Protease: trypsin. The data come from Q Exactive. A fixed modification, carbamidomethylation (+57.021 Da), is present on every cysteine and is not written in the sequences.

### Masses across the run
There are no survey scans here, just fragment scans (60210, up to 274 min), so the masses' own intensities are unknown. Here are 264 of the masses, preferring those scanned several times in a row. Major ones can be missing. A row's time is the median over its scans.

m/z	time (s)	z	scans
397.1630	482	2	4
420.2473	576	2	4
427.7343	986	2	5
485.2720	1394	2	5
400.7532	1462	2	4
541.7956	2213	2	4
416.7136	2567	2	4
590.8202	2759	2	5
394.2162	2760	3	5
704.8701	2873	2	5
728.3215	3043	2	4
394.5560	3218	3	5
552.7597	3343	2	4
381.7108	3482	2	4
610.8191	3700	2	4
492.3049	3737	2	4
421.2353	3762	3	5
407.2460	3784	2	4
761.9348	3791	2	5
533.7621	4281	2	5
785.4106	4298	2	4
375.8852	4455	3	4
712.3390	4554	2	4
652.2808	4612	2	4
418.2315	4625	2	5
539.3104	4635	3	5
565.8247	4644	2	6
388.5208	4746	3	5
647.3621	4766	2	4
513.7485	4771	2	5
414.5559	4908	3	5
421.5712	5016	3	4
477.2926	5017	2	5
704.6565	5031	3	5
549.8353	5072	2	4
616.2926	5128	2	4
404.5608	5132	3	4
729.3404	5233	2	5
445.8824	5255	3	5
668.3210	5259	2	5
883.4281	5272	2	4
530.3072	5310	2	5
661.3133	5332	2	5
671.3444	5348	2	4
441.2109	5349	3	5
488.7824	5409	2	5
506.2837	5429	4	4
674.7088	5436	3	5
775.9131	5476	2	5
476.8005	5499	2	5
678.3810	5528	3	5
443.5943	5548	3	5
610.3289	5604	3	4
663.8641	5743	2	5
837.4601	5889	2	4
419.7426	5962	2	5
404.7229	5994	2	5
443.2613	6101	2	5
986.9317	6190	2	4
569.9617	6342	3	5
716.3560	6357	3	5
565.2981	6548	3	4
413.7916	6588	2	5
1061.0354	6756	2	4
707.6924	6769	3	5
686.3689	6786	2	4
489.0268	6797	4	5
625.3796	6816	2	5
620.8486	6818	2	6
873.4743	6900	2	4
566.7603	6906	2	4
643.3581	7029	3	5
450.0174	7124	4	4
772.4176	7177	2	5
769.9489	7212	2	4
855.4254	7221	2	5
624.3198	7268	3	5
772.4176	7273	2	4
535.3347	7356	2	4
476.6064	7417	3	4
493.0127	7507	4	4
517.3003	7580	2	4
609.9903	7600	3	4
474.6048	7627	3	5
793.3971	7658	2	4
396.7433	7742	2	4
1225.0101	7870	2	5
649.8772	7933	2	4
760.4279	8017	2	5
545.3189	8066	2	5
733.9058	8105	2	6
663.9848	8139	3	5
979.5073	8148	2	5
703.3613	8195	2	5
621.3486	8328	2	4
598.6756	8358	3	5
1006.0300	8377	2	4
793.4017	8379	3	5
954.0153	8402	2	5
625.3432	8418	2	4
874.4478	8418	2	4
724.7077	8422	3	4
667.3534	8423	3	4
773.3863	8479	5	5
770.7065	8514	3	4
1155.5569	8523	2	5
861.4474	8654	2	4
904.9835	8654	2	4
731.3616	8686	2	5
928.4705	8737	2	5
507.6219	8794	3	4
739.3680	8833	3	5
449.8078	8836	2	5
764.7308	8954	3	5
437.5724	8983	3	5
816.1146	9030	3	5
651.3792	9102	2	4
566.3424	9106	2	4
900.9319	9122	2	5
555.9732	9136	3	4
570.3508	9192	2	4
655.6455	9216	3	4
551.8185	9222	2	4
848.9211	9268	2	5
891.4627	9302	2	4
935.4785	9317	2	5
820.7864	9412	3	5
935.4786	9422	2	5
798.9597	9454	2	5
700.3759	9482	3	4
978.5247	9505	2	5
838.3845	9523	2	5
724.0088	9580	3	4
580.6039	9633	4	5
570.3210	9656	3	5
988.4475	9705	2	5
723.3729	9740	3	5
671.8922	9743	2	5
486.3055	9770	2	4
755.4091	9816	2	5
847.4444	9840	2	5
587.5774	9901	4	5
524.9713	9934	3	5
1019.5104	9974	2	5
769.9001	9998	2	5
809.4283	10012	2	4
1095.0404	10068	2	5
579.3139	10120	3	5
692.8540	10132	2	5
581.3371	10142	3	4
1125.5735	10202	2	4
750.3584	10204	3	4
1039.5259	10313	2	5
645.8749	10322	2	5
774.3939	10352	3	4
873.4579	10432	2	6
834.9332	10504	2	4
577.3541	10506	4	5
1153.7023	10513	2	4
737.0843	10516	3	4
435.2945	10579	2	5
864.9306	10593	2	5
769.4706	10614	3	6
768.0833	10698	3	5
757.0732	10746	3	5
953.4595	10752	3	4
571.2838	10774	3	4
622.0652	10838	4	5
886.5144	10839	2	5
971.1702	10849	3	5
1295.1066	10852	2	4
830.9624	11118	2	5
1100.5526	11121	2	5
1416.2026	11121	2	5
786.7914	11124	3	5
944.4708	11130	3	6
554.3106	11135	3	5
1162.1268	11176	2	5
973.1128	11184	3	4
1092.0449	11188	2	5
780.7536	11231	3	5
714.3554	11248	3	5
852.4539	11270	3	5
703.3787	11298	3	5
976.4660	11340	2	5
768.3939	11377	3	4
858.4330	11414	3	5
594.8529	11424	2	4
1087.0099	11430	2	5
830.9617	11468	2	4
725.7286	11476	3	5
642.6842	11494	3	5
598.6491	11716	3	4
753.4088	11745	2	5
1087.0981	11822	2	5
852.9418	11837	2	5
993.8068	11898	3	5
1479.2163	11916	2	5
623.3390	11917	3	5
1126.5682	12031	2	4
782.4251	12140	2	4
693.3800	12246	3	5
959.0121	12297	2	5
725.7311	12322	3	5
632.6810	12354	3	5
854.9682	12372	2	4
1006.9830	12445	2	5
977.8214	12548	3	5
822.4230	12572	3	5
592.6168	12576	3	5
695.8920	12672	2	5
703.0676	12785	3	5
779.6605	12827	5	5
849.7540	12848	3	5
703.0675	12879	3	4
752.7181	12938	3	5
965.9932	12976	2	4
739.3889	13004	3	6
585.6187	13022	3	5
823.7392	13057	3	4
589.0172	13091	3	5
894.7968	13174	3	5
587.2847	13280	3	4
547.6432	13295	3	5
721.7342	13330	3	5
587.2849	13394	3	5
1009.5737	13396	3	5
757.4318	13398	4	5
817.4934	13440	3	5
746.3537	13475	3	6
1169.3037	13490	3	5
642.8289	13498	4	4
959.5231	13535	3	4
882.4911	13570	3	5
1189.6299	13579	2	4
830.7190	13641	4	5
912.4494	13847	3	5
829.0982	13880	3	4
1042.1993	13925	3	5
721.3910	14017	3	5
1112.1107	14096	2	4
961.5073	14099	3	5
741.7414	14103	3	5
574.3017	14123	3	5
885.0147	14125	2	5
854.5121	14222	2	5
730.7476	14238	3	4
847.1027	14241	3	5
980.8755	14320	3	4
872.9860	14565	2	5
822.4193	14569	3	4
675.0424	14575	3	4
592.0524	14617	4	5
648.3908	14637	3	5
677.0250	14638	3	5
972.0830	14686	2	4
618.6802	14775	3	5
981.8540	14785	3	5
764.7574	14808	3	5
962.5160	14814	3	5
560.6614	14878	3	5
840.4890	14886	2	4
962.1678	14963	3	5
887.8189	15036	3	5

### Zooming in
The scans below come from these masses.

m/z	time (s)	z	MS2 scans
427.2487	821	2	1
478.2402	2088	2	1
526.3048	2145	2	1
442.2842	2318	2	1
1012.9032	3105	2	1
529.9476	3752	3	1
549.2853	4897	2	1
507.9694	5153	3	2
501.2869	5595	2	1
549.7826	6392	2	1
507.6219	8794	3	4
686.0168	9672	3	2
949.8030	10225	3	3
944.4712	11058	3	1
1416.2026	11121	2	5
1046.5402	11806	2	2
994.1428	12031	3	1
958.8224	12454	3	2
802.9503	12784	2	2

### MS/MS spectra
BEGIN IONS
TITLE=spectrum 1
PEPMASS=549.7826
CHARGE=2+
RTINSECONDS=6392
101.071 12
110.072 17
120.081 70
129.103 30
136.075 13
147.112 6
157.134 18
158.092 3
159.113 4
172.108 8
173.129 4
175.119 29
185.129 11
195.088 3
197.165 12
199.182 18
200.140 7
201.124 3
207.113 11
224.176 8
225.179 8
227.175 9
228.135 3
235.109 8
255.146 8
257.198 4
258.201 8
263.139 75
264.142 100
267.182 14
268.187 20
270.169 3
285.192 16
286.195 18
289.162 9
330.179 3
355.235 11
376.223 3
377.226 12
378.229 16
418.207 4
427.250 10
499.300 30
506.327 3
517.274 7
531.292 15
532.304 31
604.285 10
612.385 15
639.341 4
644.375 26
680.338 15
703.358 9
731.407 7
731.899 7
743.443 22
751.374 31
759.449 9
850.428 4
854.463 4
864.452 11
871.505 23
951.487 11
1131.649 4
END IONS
Fragment annotation: Imm-F 120.081; y6 751.374; y1 175.119; y5 680.338; Imm-Y 136.075; y7 864.452; a2 207.113; y8 951.487; b2 235.109; y4 517.274; y1-NH3 158.092; b3-H2O 330.179
Peptide candidates: {"FSIAYNLDR": "high"}

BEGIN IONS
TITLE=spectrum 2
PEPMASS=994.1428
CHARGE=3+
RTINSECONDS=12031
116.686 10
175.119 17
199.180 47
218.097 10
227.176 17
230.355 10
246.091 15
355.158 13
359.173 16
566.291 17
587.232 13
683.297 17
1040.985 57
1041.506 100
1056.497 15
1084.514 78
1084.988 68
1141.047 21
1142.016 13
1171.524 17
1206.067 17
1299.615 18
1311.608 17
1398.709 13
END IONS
Fragment annotation: y18++ 1084.514; y17++ 1040.985; a2 199.180; y19++ 1141.047; y10 1299.615; y22-NH3++ 1311.608; b6-NH3 683.297; y4 566.291; y1 175.119; y9 1171.524; b2 227.176; y8 1056.497; y11 1398.709; int(PEQ) 355.158; b20-NH3++ 1142.016
Peptide candidates: {"LLDNDELSPEQVNDVKDFLDDYVER": "fairly high"}

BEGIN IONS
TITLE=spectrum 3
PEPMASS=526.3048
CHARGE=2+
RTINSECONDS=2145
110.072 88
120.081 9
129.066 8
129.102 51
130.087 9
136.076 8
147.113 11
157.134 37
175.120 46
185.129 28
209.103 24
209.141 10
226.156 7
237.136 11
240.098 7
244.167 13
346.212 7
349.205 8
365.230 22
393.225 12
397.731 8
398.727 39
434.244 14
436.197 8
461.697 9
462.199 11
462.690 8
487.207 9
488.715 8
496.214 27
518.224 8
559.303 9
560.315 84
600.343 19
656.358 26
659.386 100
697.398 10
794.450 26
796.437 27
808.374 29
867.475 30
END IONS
Fragment annotation: y6 659.386; Imm-H 110.072; y5 560.315; y1 175.120; y7++ 398.727; a2 157.134; y8 867.475; b2 185.129; y7 796.437; int(AH) 209.103; a4 365.230; y8++ 434.244; b4 393.225; int(HV) 237.136; int(HV-CO) 209.141
Peptide candidates: {"ALAHVTNVAR": "medium"}

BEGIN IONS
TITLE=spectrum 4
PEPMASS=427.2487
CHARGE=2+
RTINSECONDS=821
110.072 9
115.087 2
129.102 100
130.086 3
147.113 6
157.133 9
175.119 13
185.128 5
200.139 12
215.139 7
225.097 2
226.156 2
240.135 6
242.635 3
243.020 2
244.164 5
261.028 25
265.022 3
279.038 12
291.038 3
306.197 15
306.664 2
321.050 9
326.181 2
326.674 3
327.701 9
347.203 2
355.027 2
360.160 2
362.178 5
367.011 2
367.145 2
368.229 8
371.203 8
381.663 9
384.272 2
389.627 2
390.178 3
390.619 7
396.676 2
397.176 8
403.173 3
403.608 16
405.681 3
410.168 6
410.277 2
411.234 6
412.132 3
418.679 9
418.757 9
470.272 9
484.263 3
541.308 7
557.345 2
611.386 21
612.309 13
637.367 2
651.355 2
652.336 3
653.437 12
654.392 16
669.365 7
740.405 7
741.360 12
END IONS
Fragment annotation: y1-H2O 129.102; Imm-H 110.072; a2 157.133; y4 470.272; y3 371.203; y5 541.308; y6 669.365; y7 740.405; y1 147.113; b2 185.128; y6-NH3 652.336; y1-NH3 130.086; y6-NH3++ 326.674; y6-H2O 651.355; y6-H2O++ 326.181
Peptide candidates: {"LAQAVHSK": "fairly high"}

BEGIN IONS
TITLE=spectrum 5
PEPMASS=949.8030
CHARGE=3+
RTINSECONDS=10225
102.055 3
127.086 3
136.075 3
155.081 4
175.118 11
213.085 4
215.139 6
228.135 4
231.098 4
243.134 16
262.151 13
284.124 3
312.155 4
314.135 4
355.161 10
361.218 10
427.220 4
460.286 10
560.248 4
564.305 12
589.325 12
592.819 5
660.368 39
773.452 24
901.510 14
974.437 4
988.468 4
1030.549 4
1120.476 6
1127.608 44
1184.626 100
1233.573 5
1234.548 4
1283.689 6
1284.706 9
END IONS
Fragment annotation: y11 1184.626; y10 1127.608; y6 660.368; y7 773.452; b2 243.134; y8 901.510; y2 262.151; y5 589.325; y10++ 564.305; y1 175.118; y3 361.218; int(PEQ) 355.161; y4 460.286; a2 215.139; y12 1283.689; b10 1120.476; b11 1233.573; y11++ 592.819; int(ET-H2O) 213.085; int(GP) 155.081; b5 560.248; b3-H2O 312.155; y9 1030.549; int(ET) 231.098; int(NL) 228.135; Imm-E 102.055; int(GPE) 284.124; int(GP-CO) 127.086
Peptide candidates: {"LESETGENLM(+15.99)LTETVGPEQIAEVVSR": "high"}

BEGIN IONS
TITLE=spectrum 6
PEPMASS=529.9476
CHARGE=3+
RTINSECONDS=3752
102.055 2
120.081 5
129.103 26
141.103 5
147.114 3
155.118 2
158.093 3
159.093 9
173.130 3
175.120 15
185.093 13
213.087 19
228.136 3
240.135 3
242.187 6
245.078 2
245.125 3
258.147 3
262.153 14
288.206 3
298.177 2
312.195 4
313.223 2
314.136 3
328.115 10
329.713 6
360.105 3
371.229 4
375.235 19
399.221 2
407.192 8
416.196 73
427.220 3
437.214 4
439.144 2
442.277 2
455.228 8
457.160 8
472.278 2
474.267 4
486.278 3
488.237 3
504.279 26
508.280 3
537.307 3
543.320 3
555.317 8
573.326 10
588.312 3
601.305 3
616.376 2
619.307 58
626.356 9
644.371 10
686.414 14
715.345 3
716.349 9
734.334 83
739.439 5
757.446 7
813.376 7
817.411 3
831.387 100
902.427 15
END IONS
Fragment annotation: y7 831.387; y6 734.334; y7++ 416.196; y5 619.307; y4 504.279; y3 375.235; int(PD) 213.087; y8 902.427; y1 175.120; b6 686.414; y2 262.153; int(PD-CO) 185.093; b5 573.326; int(PDD) 328.115; b5-H2O 555.317; int(PDDE) 457.160; y7-H2O++ 407.192; y7-H2O 813.376; b7 757.446; b2 242.187; b7-H2O 739.439; b3 371.229; int(KE-H2O) 240.135; int(DDE) 360.105; y2-NH3 245.125; int(KE) 258.147; y1-NH3 158.093; int(DE) 245.078; b4 472.278; Imm-E 102.055
Peptide candidates: {"IKETTLAPDDEISR": "high"}

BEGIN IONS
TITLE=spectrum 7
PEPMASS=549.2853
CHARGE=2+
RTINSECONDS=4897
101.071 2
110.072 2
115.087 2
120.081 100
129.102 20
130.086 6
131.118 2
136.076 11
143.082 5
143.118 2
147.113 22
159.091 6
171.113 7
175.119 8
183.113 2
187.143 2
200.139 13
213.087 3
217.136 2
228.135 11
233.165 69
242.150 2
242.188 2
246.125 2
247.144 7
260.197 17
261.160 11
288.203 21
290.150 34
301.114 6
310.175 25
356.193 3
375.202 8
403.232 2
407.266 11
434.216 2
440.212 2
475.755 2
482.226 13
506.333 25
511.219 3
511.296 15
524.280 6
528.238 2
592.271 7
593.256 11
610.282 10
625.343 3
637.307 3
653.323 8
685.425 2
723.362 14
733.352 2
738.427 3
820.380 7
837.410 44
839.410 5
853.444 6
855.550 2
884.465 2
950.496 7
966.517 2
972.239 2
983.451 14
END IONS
Fragment annotation: Imm-F 120.081; a2 233.165; y7 837.410; y2 310.175; y1 147.113; y1-H2O 129.102; y6 723.362; int(IN-CO) 200.139; y4 482.226; Imm-Y 136.076; int(IN) 228.135; y5-NH3 593.256; b2 261.160; y5 610.282; b3 375.202; y8 950.496; y5-H2O 592.271; y7-NH3 820.380; y1-NH3 130.086; int(QGD) 301.114; int(NIQ) 356.193; Imm-Q 101.071; y8++ 475.755; int(IQ) 242.150
Peptide candidates: {"FINIQGDYK": "high"}

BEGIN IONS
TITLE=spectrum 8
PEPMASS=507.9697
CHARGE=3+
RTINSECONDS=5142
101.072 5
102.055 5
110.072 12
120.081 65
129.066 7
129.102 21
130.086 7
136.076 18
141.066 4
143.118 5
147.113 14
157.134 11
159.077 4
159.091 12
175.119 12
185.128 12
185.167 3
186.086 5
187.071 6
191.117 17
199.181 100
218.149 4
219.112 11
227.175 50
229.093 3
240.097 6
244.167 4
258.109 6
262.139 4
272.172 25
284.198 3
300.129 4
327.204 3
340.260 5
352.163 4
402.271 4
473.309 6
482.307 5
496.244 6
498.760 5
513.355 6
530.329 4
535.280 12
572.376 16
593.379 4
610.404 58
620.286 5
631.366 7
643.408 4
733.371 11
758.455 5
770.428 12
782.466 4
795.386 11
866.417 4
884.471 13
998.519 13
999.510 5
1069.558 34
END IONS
Fragment annotation: a2 199.181; y5 610.404; b2 227.175; y9 1069.558; y1-H2O 129.102; y1 147.113; y8 998.519; y7 884.471; y6 770.428; y9++ 535.280; int(LA) 185.128; int(LA-CO) 157.134; y1-NH3 130.086; y4 513.355; int(AN) 186.086; b3 340.260; y5-NH3 593.379; int(ANN) 300.129; int(NN) 229.093
Peptide candidates: {"LIILANNCPPLRK": "high"}

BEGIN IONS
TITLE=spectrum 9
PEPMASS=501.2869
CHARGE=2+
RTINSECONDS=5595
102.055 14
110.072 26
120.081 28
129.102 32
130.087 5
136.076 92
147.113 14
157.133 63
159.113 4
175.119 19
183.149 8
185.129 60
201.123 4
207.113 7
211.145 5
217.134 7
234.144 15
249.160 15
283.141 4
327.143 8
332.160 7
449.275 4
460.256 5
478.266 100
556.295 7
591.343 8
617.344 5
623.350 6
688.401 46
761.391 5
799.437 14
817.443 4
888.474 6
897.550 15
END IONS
Fragment annotation: y4 478.266; a2 157.133; b2 185.129; y6 688.401; y1-H2O 129.102; Imm-F 120.081; y2 234.144; Imm-E 102.055; y1 147.113; y7-H2O 799.437; y5 591.343; int(PL-CO) 183.149; int(PFS) 332.160; y8 888.474; y1-NH3 130.087; int(PL) 211.145; y4-H2O 460.256; y7 817.443
Peptide candidates: {"LAEPLPFSK": "high"}

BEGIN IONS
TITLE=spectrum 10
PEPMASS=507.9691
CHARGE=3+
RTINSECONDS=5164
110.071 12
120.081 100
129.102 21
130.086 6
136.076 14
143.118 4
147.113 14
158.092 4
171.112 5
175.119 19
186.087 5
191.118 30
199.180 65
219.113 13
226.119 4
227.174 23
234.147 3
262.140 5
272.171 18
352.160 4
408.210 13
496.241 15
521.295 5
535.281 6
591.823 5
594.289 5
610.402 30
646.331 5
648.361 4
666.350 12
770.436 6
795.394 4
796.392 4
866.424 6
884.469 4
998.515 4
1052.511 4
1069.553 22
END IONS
Same precursor as scan 8 and at about the same time. Shared peaks include scan 8's b2, y1, y5, y6, y7, y8, y9 and y9++.
Fragment annotation: a2 199.180; y5 610.402; b2 227.174; y9 1069.553; y1-H2O 129.102; y1 147.113; y6 770.436; y9++ 535.281; y1-NH3 130.086; y10++ 591.823; y7 884.469; y8 998.515; y11++ 648.361
Peptide candidates: {"LIILANNCPPLRK": "high"}

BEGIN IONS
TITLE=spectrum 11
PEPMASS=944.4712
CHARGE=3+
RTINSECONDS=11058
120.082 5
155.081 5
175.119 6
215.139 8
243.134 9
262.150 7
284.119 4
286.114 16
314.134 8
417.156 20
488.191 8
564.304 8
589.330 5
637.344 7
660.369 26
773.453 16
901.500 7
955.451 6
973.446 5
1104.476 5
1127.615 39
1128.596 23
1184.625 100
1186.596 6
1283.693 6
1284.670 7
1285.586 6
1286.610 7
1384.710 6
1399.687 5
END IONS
Against scan 5, this peptide measures about 16.00 Da lighter. The peaks in common include scan 5's y5, y6, y7, y8, y10, y10++, y11 and y12. Shifted by that mass: that scan's b10 to 1104.476.
Fragment annotation: y11 1184.625; y10 1127.615; y6 660.369; y7 773.453; b2 243.134; y10++ 564.304; a2 215.139; y2 262.150; y8 901.500; y24-NH3++ 1286.610; y12 1283.693; y1 175.119; b9-H2O 955.451; int(GP) 155.081; b10 1104.476; b9 973.446; y5 589.330
Peptide candidates: {"LESETGENLMLTETVGPEQIAEVVSR": "fairly high"}

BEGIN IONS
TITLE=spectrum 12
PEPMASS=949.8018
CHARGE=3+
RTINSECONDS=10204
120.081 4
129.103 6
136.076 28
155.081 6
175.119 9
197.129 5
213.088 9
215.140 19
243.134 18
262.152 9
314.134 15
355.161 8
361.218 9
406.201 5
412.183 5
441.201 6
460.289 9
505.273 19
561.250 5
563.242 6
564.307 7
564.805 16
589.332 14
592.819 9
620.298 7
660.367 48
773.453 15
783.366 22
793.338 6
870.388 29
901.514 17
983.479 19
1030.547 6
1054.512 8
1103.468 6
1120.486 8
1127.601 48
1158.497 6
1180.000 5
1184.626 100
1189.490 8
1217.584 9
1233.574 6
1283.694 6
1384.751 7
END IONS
Same precursor as scan 5 and at about the same time. Recurring here: scan 5's y7, y8, y9, y10, y10++, y11, y11++ and y12.
Fragment annotation: y11 1184.626; y6 660.367; y10 1127.601; a2 215.140; b2 243.134; y8 901.514; y7 773.453; y5 589.332; y2 262.152; y3 361.218; y11++ 592.819; y4 460.289; y1 175.119; int(PEQ) 355.161; b10 1120.486; y10++ 564.307; y13 1384.751; y9 1030.547; y12 1283.694; b11 1233.574; b10-NH3 1103.468; b4-H2O 441.201; int(GP) 155.081; int(GPEQ) 412.183
Peptide candidates: {"LESETGENLM(+15.99)LTETVGPEQIAEVVSR": "high"}

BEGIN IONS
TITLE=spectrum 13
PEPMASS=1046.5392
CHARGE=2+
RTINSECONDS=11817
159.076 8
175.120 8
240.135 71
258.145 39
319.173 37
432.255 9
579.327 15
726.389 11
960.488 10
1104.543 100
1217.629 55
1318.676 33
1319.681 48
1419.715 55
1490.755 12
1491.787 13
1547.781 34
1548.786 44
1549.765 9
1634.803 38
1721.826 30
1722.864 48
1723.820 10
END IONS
Fragment annotation: y10 1104.543; b3-H2O 240.135; y11 1217.629; y13 1419.715; y12 isotope 1319.681; y15 isotope 1548.786; b3 258.145; y16 1634.803; y3 319.173; y15 1547.781; y12 1318.676; y17 1721.826; y5 579.327; y14 1490.755; y6 726.389; y8 960.488; y4 432.255; y1 175.120; b2 159.076
Peptide candidates: {"ASVLSSGATTLGSSFFFLGSR": "high"}

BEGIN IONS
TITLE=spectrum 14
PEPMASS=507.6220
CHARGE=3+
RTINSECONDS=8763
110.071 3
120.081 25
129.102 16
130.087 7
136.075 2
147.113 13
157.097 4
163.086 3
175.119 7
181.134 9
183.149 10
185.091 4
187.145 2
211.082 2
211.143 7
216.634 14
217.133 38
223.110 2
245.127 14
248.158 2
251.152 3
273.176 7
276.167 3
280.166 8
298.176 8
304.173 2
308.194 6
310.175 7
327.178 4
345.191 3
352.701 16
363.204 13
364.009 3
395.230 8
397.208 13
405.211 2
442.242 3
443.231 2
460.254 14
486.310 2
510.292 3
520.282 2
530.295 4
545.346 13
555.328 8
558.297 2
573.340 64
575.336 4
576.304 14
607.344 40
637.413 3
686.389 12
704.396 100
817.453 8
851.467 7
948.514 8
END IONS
Fragment annotation: y6 704.396; b5 573.340; y5 607.344; int(PF-CO) 217.133; Imm-F 120.081; y6++ 352.701; y1-H2O 129.102; b4 460.254; int(PF) 245.127; y1 147.113; b3 363.204; a5 545.346; y3 397.208; y6-H2O 686.389; int(PI-CO) 183.149; y8 948.514; int(SPI) 298.176; int(SPIP) 395.230; b7 817.453; b5-H2O 555.328; int(SPI-H2O) 280.166; y1-NH3 130.087; y7 851.467; int(PI) 211.143; y2 310.175; int(PIP) 308.194; int(SP-CO) 157.097; int(SP) 185.091; b3-H2O 345.191; b4-H2O 442.242; b2 276.167; y4 510.292; y5++ 304.173; b4-NH3 443.231; Imm-Y 136.075
Peptide candidates: {"KFSPIPFPPLSYK": "high"}

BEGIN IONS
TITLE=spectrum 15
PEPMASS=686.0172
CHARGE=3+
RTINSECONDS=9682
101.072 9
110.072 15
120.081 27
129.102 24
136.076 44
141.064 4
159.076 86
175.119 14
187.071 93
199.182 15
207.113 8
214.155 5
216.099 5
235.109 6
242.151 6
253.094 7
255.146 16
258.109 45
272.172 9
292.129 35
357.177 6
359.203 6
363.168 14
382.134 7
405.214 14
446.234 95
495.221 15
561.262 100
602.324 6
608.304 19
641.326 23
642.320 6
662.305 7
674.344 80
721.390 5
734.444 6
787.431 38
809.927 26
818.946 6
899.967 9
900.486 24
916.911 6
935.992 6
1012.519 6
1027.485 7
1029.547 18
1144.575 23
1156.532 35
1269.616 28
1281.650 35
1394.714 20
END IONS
Fragment annotation: nothing assigned
Peptide candidates: no reliable match

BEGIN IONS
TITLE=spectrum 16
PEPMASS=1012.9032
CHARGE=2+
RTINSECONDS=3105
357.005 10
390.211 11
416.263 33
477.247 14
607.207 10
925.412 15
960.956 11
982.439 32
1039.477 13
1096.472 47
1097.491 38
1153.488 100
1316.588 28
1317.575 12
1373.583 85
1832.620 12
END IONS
Fragment annotation: nothing assigned
Peptide candidates: unassigned

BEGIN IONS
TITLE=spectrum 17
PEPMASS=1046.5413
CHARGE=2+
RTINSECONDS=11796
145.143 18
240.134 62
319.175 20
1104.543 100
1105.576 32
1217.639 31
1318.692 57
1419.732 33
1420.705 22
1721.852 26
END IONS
Same precursor as scan 13 and at about the same time. Shared peaks include that scan's y3, y10, y11, y12, y13 and y17.
Fragment annotation: y10 1104.543; b3-H2O 240.134; y12 1318.692; y13 1419.732; y11 1217.639; y17 1721.852; y3 319.175
Peptide candidates: {"ASVLSSGATTLGSSFFFLGSR": "fairly high"}

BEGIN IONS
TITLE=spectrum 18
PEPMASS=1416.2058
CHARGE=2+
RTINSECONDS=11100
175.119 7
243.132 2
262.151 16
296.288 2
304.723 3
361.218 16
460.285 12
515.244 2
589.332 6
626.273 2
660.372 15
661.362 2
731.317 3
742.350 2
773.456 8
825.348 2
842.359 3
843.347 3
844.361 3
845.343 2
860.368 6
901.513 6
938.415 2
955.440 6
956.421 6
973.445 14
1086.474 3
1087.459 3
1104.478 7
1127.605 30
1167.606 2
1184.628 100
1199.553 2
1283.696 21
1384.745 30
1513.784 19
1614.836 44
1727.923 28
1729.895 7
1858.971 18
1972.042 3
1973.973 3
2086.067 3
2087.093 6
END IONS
Same neutral mass as scan 11, in a different charge state. Recurring here: scan 11's y2, y5, y6, y7, y8, y10, y11 and y12.
Fragment annotation: y11 1184.628; y15 1614.836; y13 1384.745; y10 1127.605; y16 1727.923; y12 1283.696; y14 1513.784; y17 1858.971; y2 262.151; y3 361.218; y6 660.372; b9 973.445; y4 460.285; y7 773.456; b10 1104.478; y1 175.119; b9-H2O 955.440; y5 589.332; b9-NH3 956.421; y8 901.513; b8 860.368; b8-H2O 842.359; b10-H2O 1086.474; b10-NH3 1087.459; y18 1972.042; b8-NH3 843.347; y19 2086.067; y11-NH3 1167.606; b11-H2O 1199.553; b2 243.132
Peptide candidates: {"LESETGENLMLTETVGPEQIAEVVSR": "high"}

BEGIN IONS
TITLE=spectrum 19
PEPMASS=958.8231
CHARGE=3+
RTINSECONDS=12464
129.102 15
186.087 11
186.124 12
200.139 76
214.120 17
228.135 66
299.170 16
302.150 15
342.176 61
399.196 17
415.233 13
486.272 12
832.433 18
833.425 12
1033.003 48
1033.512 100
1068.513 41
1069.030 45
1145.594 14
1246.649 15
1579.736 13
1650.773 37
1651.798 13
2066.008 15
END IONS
Fragment annotation: y19++ isotope 1033.512; a2 200.139; b2 228.135; b3 342.176; y19++ 1033.003; y20++ 1068.513; y15 1650.773; y7 832.433; int(NVNA) 399.196; int(NAI) 299.170; y11 1246.649; y1-H2O 129.102; y10 1145.594; y14 1579.736; int(PGFI) 415.233; int(NA) 186.087
Peptide candidates: {"NINVNAIAPGFIASDMTAELGED(+14.02)LEKK": "very low", "NINVNAIAPGFIASDMTAELGE(+14.02)DLEKK": "very low", "NINVNAIAPGFIASDMTAELGEDLE(+14.02)KK": "very low"}

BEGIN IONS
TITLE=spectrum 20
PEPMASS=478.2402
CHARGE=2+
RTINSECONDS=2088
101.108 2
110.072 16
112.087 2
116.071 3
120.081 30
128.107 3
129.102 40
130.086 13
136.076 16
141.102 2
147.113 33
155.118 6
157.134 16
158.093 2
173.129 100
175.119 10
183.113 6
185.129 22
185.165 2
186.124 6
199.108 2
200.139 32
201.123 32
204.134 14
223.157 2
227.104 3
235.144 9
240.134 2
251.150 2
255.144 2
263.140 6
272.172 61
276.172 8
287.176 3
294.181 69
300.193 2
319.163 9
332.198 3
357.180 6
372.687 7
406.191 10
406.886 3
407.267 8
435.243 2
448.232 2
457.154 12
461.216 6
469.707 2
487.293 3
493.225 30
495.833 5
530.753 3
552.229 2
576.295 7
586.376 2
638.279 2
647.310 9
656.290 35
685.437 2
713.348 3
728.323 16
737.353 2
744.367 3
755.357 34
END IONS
Fragment annotation: a2 173.129; y1-H2O 129.102; y6 656.290; y7 755.357; y1 147.113; b2 201.123; y5 493.225; Imm-Y 136.076; y2 204.134; y1-NH3 130.086; y4 406.191; int(VY-CO) 235.144; y3 319.163; y2-H2O 186.124; int(VY) 263.140; b2-H2O 183.113; b3 300.193; y6-H2O 638.279; y7-H2O 737.353; Imm-K 101.108
Peptide candidates: {"SIVYSSDGK": "high"}

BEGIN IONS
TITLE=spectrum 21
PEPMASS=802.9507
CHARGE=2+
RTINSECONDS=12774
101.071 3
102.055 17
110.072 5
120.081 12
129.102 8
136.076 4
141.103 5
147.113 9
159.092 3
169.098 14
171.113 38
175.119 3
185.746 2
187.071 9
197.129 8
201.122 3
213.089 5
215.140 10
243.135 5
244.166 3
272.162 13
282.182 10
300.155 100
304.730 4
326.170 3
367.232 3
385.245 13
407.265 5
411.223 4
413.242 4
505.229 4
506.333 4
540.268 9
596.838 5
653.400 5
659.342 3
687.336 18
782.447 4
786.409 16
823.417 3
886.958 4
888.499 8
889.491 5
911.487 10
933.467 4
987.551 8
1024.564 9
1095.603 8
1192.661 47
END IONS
Fragment annotation: b3 300.155; y10 1192.661; b2 171.113; int(PAIEEF) 687.336; Imm-E 102.055; int(PA) 169.098; a3 272.162; a4 385.245; Imm-F 120.081; y7 911.487; int(EI-CO) 215.140; int(IPA) 282.182; int(GE) 187.071; int(PAIEE) 540.268; y1 147.113; y8 1024.564; y1-H2O 129.102; y9 1095.603; int(PA-CO) 141.103; y10++ 596.838; int(EI) 243.135; y3 407.265; y5 653.400; int(EIPA) 411.223; b4 413.242; y6 782.447; y4 506.333; int(EEFV) 505.229
Peptide candidates: {"IGEIPAIEEFVFLK": "high"}

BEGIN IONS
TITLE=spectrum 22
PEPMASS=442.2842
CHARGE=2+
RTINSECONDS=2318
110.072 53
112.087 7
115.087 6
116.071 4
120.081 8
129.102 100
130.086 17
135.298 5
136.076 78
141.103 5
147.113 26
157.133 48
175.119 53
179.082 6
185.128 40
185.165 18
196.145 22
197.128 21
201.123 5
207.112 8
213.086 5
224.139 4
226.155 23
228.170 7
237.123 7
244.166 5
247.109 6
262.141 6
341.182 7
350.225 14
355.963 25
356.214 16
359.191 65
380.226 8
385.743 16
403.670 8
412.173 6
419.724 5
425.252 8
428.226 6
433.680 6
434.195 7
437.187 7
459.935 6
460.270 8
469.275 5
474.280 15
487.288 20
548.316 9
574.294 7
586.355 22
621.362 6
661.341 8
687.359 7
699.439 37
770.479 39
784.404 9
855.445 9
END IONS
Fragment annotation: y1-H2O 129.102; y3 359.191; a2 157.133; b2 185.128; y7 770.479; y6 699.439; y1 147.113; y5 586.355; y4 487.288; y1-NH3 130.086; y7++ 385.743; y6++ 350.225; y3-H2O 341.182; y2 262.141; y4-H2O 469.275
Peptide candidates: {"IALVKPDK": "high"}

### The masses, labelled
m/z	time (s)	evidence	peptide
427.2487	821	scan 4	LAQAVHSK
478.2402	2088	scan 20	SIVYSSDGK
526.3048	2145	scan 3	ALAHVTNVAR (uncertain)
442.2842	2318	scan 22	IALVKPDK
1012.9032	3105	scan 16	not assigned
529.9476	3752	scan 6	IKETTLAPDDEISR
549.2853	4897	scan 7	FINIQGDYK
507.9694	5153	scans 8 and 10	LIILANNCPPLRK
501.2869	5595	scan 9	LAEPLPFSK
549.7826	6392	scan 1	FSIAYNLDR
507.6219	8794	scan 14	KFSPIPFPPLSYK
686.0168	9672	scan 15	not assigned
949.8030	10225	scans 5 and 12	LESETGENLM(+15.99)LTETVGPEQIAEVVSR
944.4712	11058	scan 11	LESETGENLMLTETVGPEQIAEVVSR
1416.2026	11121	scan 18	LESETGENLMLTETVGPEQIAEVVSR
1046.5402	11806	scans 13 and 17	ASVLSSGATTLGSSFFFLGSR
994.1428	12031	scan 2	LLDNDELSPEQVNDVKDFLDDYVER
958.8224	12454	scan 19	NINVNAIAPGFIASDMTAELGED(+14.02)LEKK (only a guess)
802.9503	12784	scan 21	IGEIPAIEEFVFLK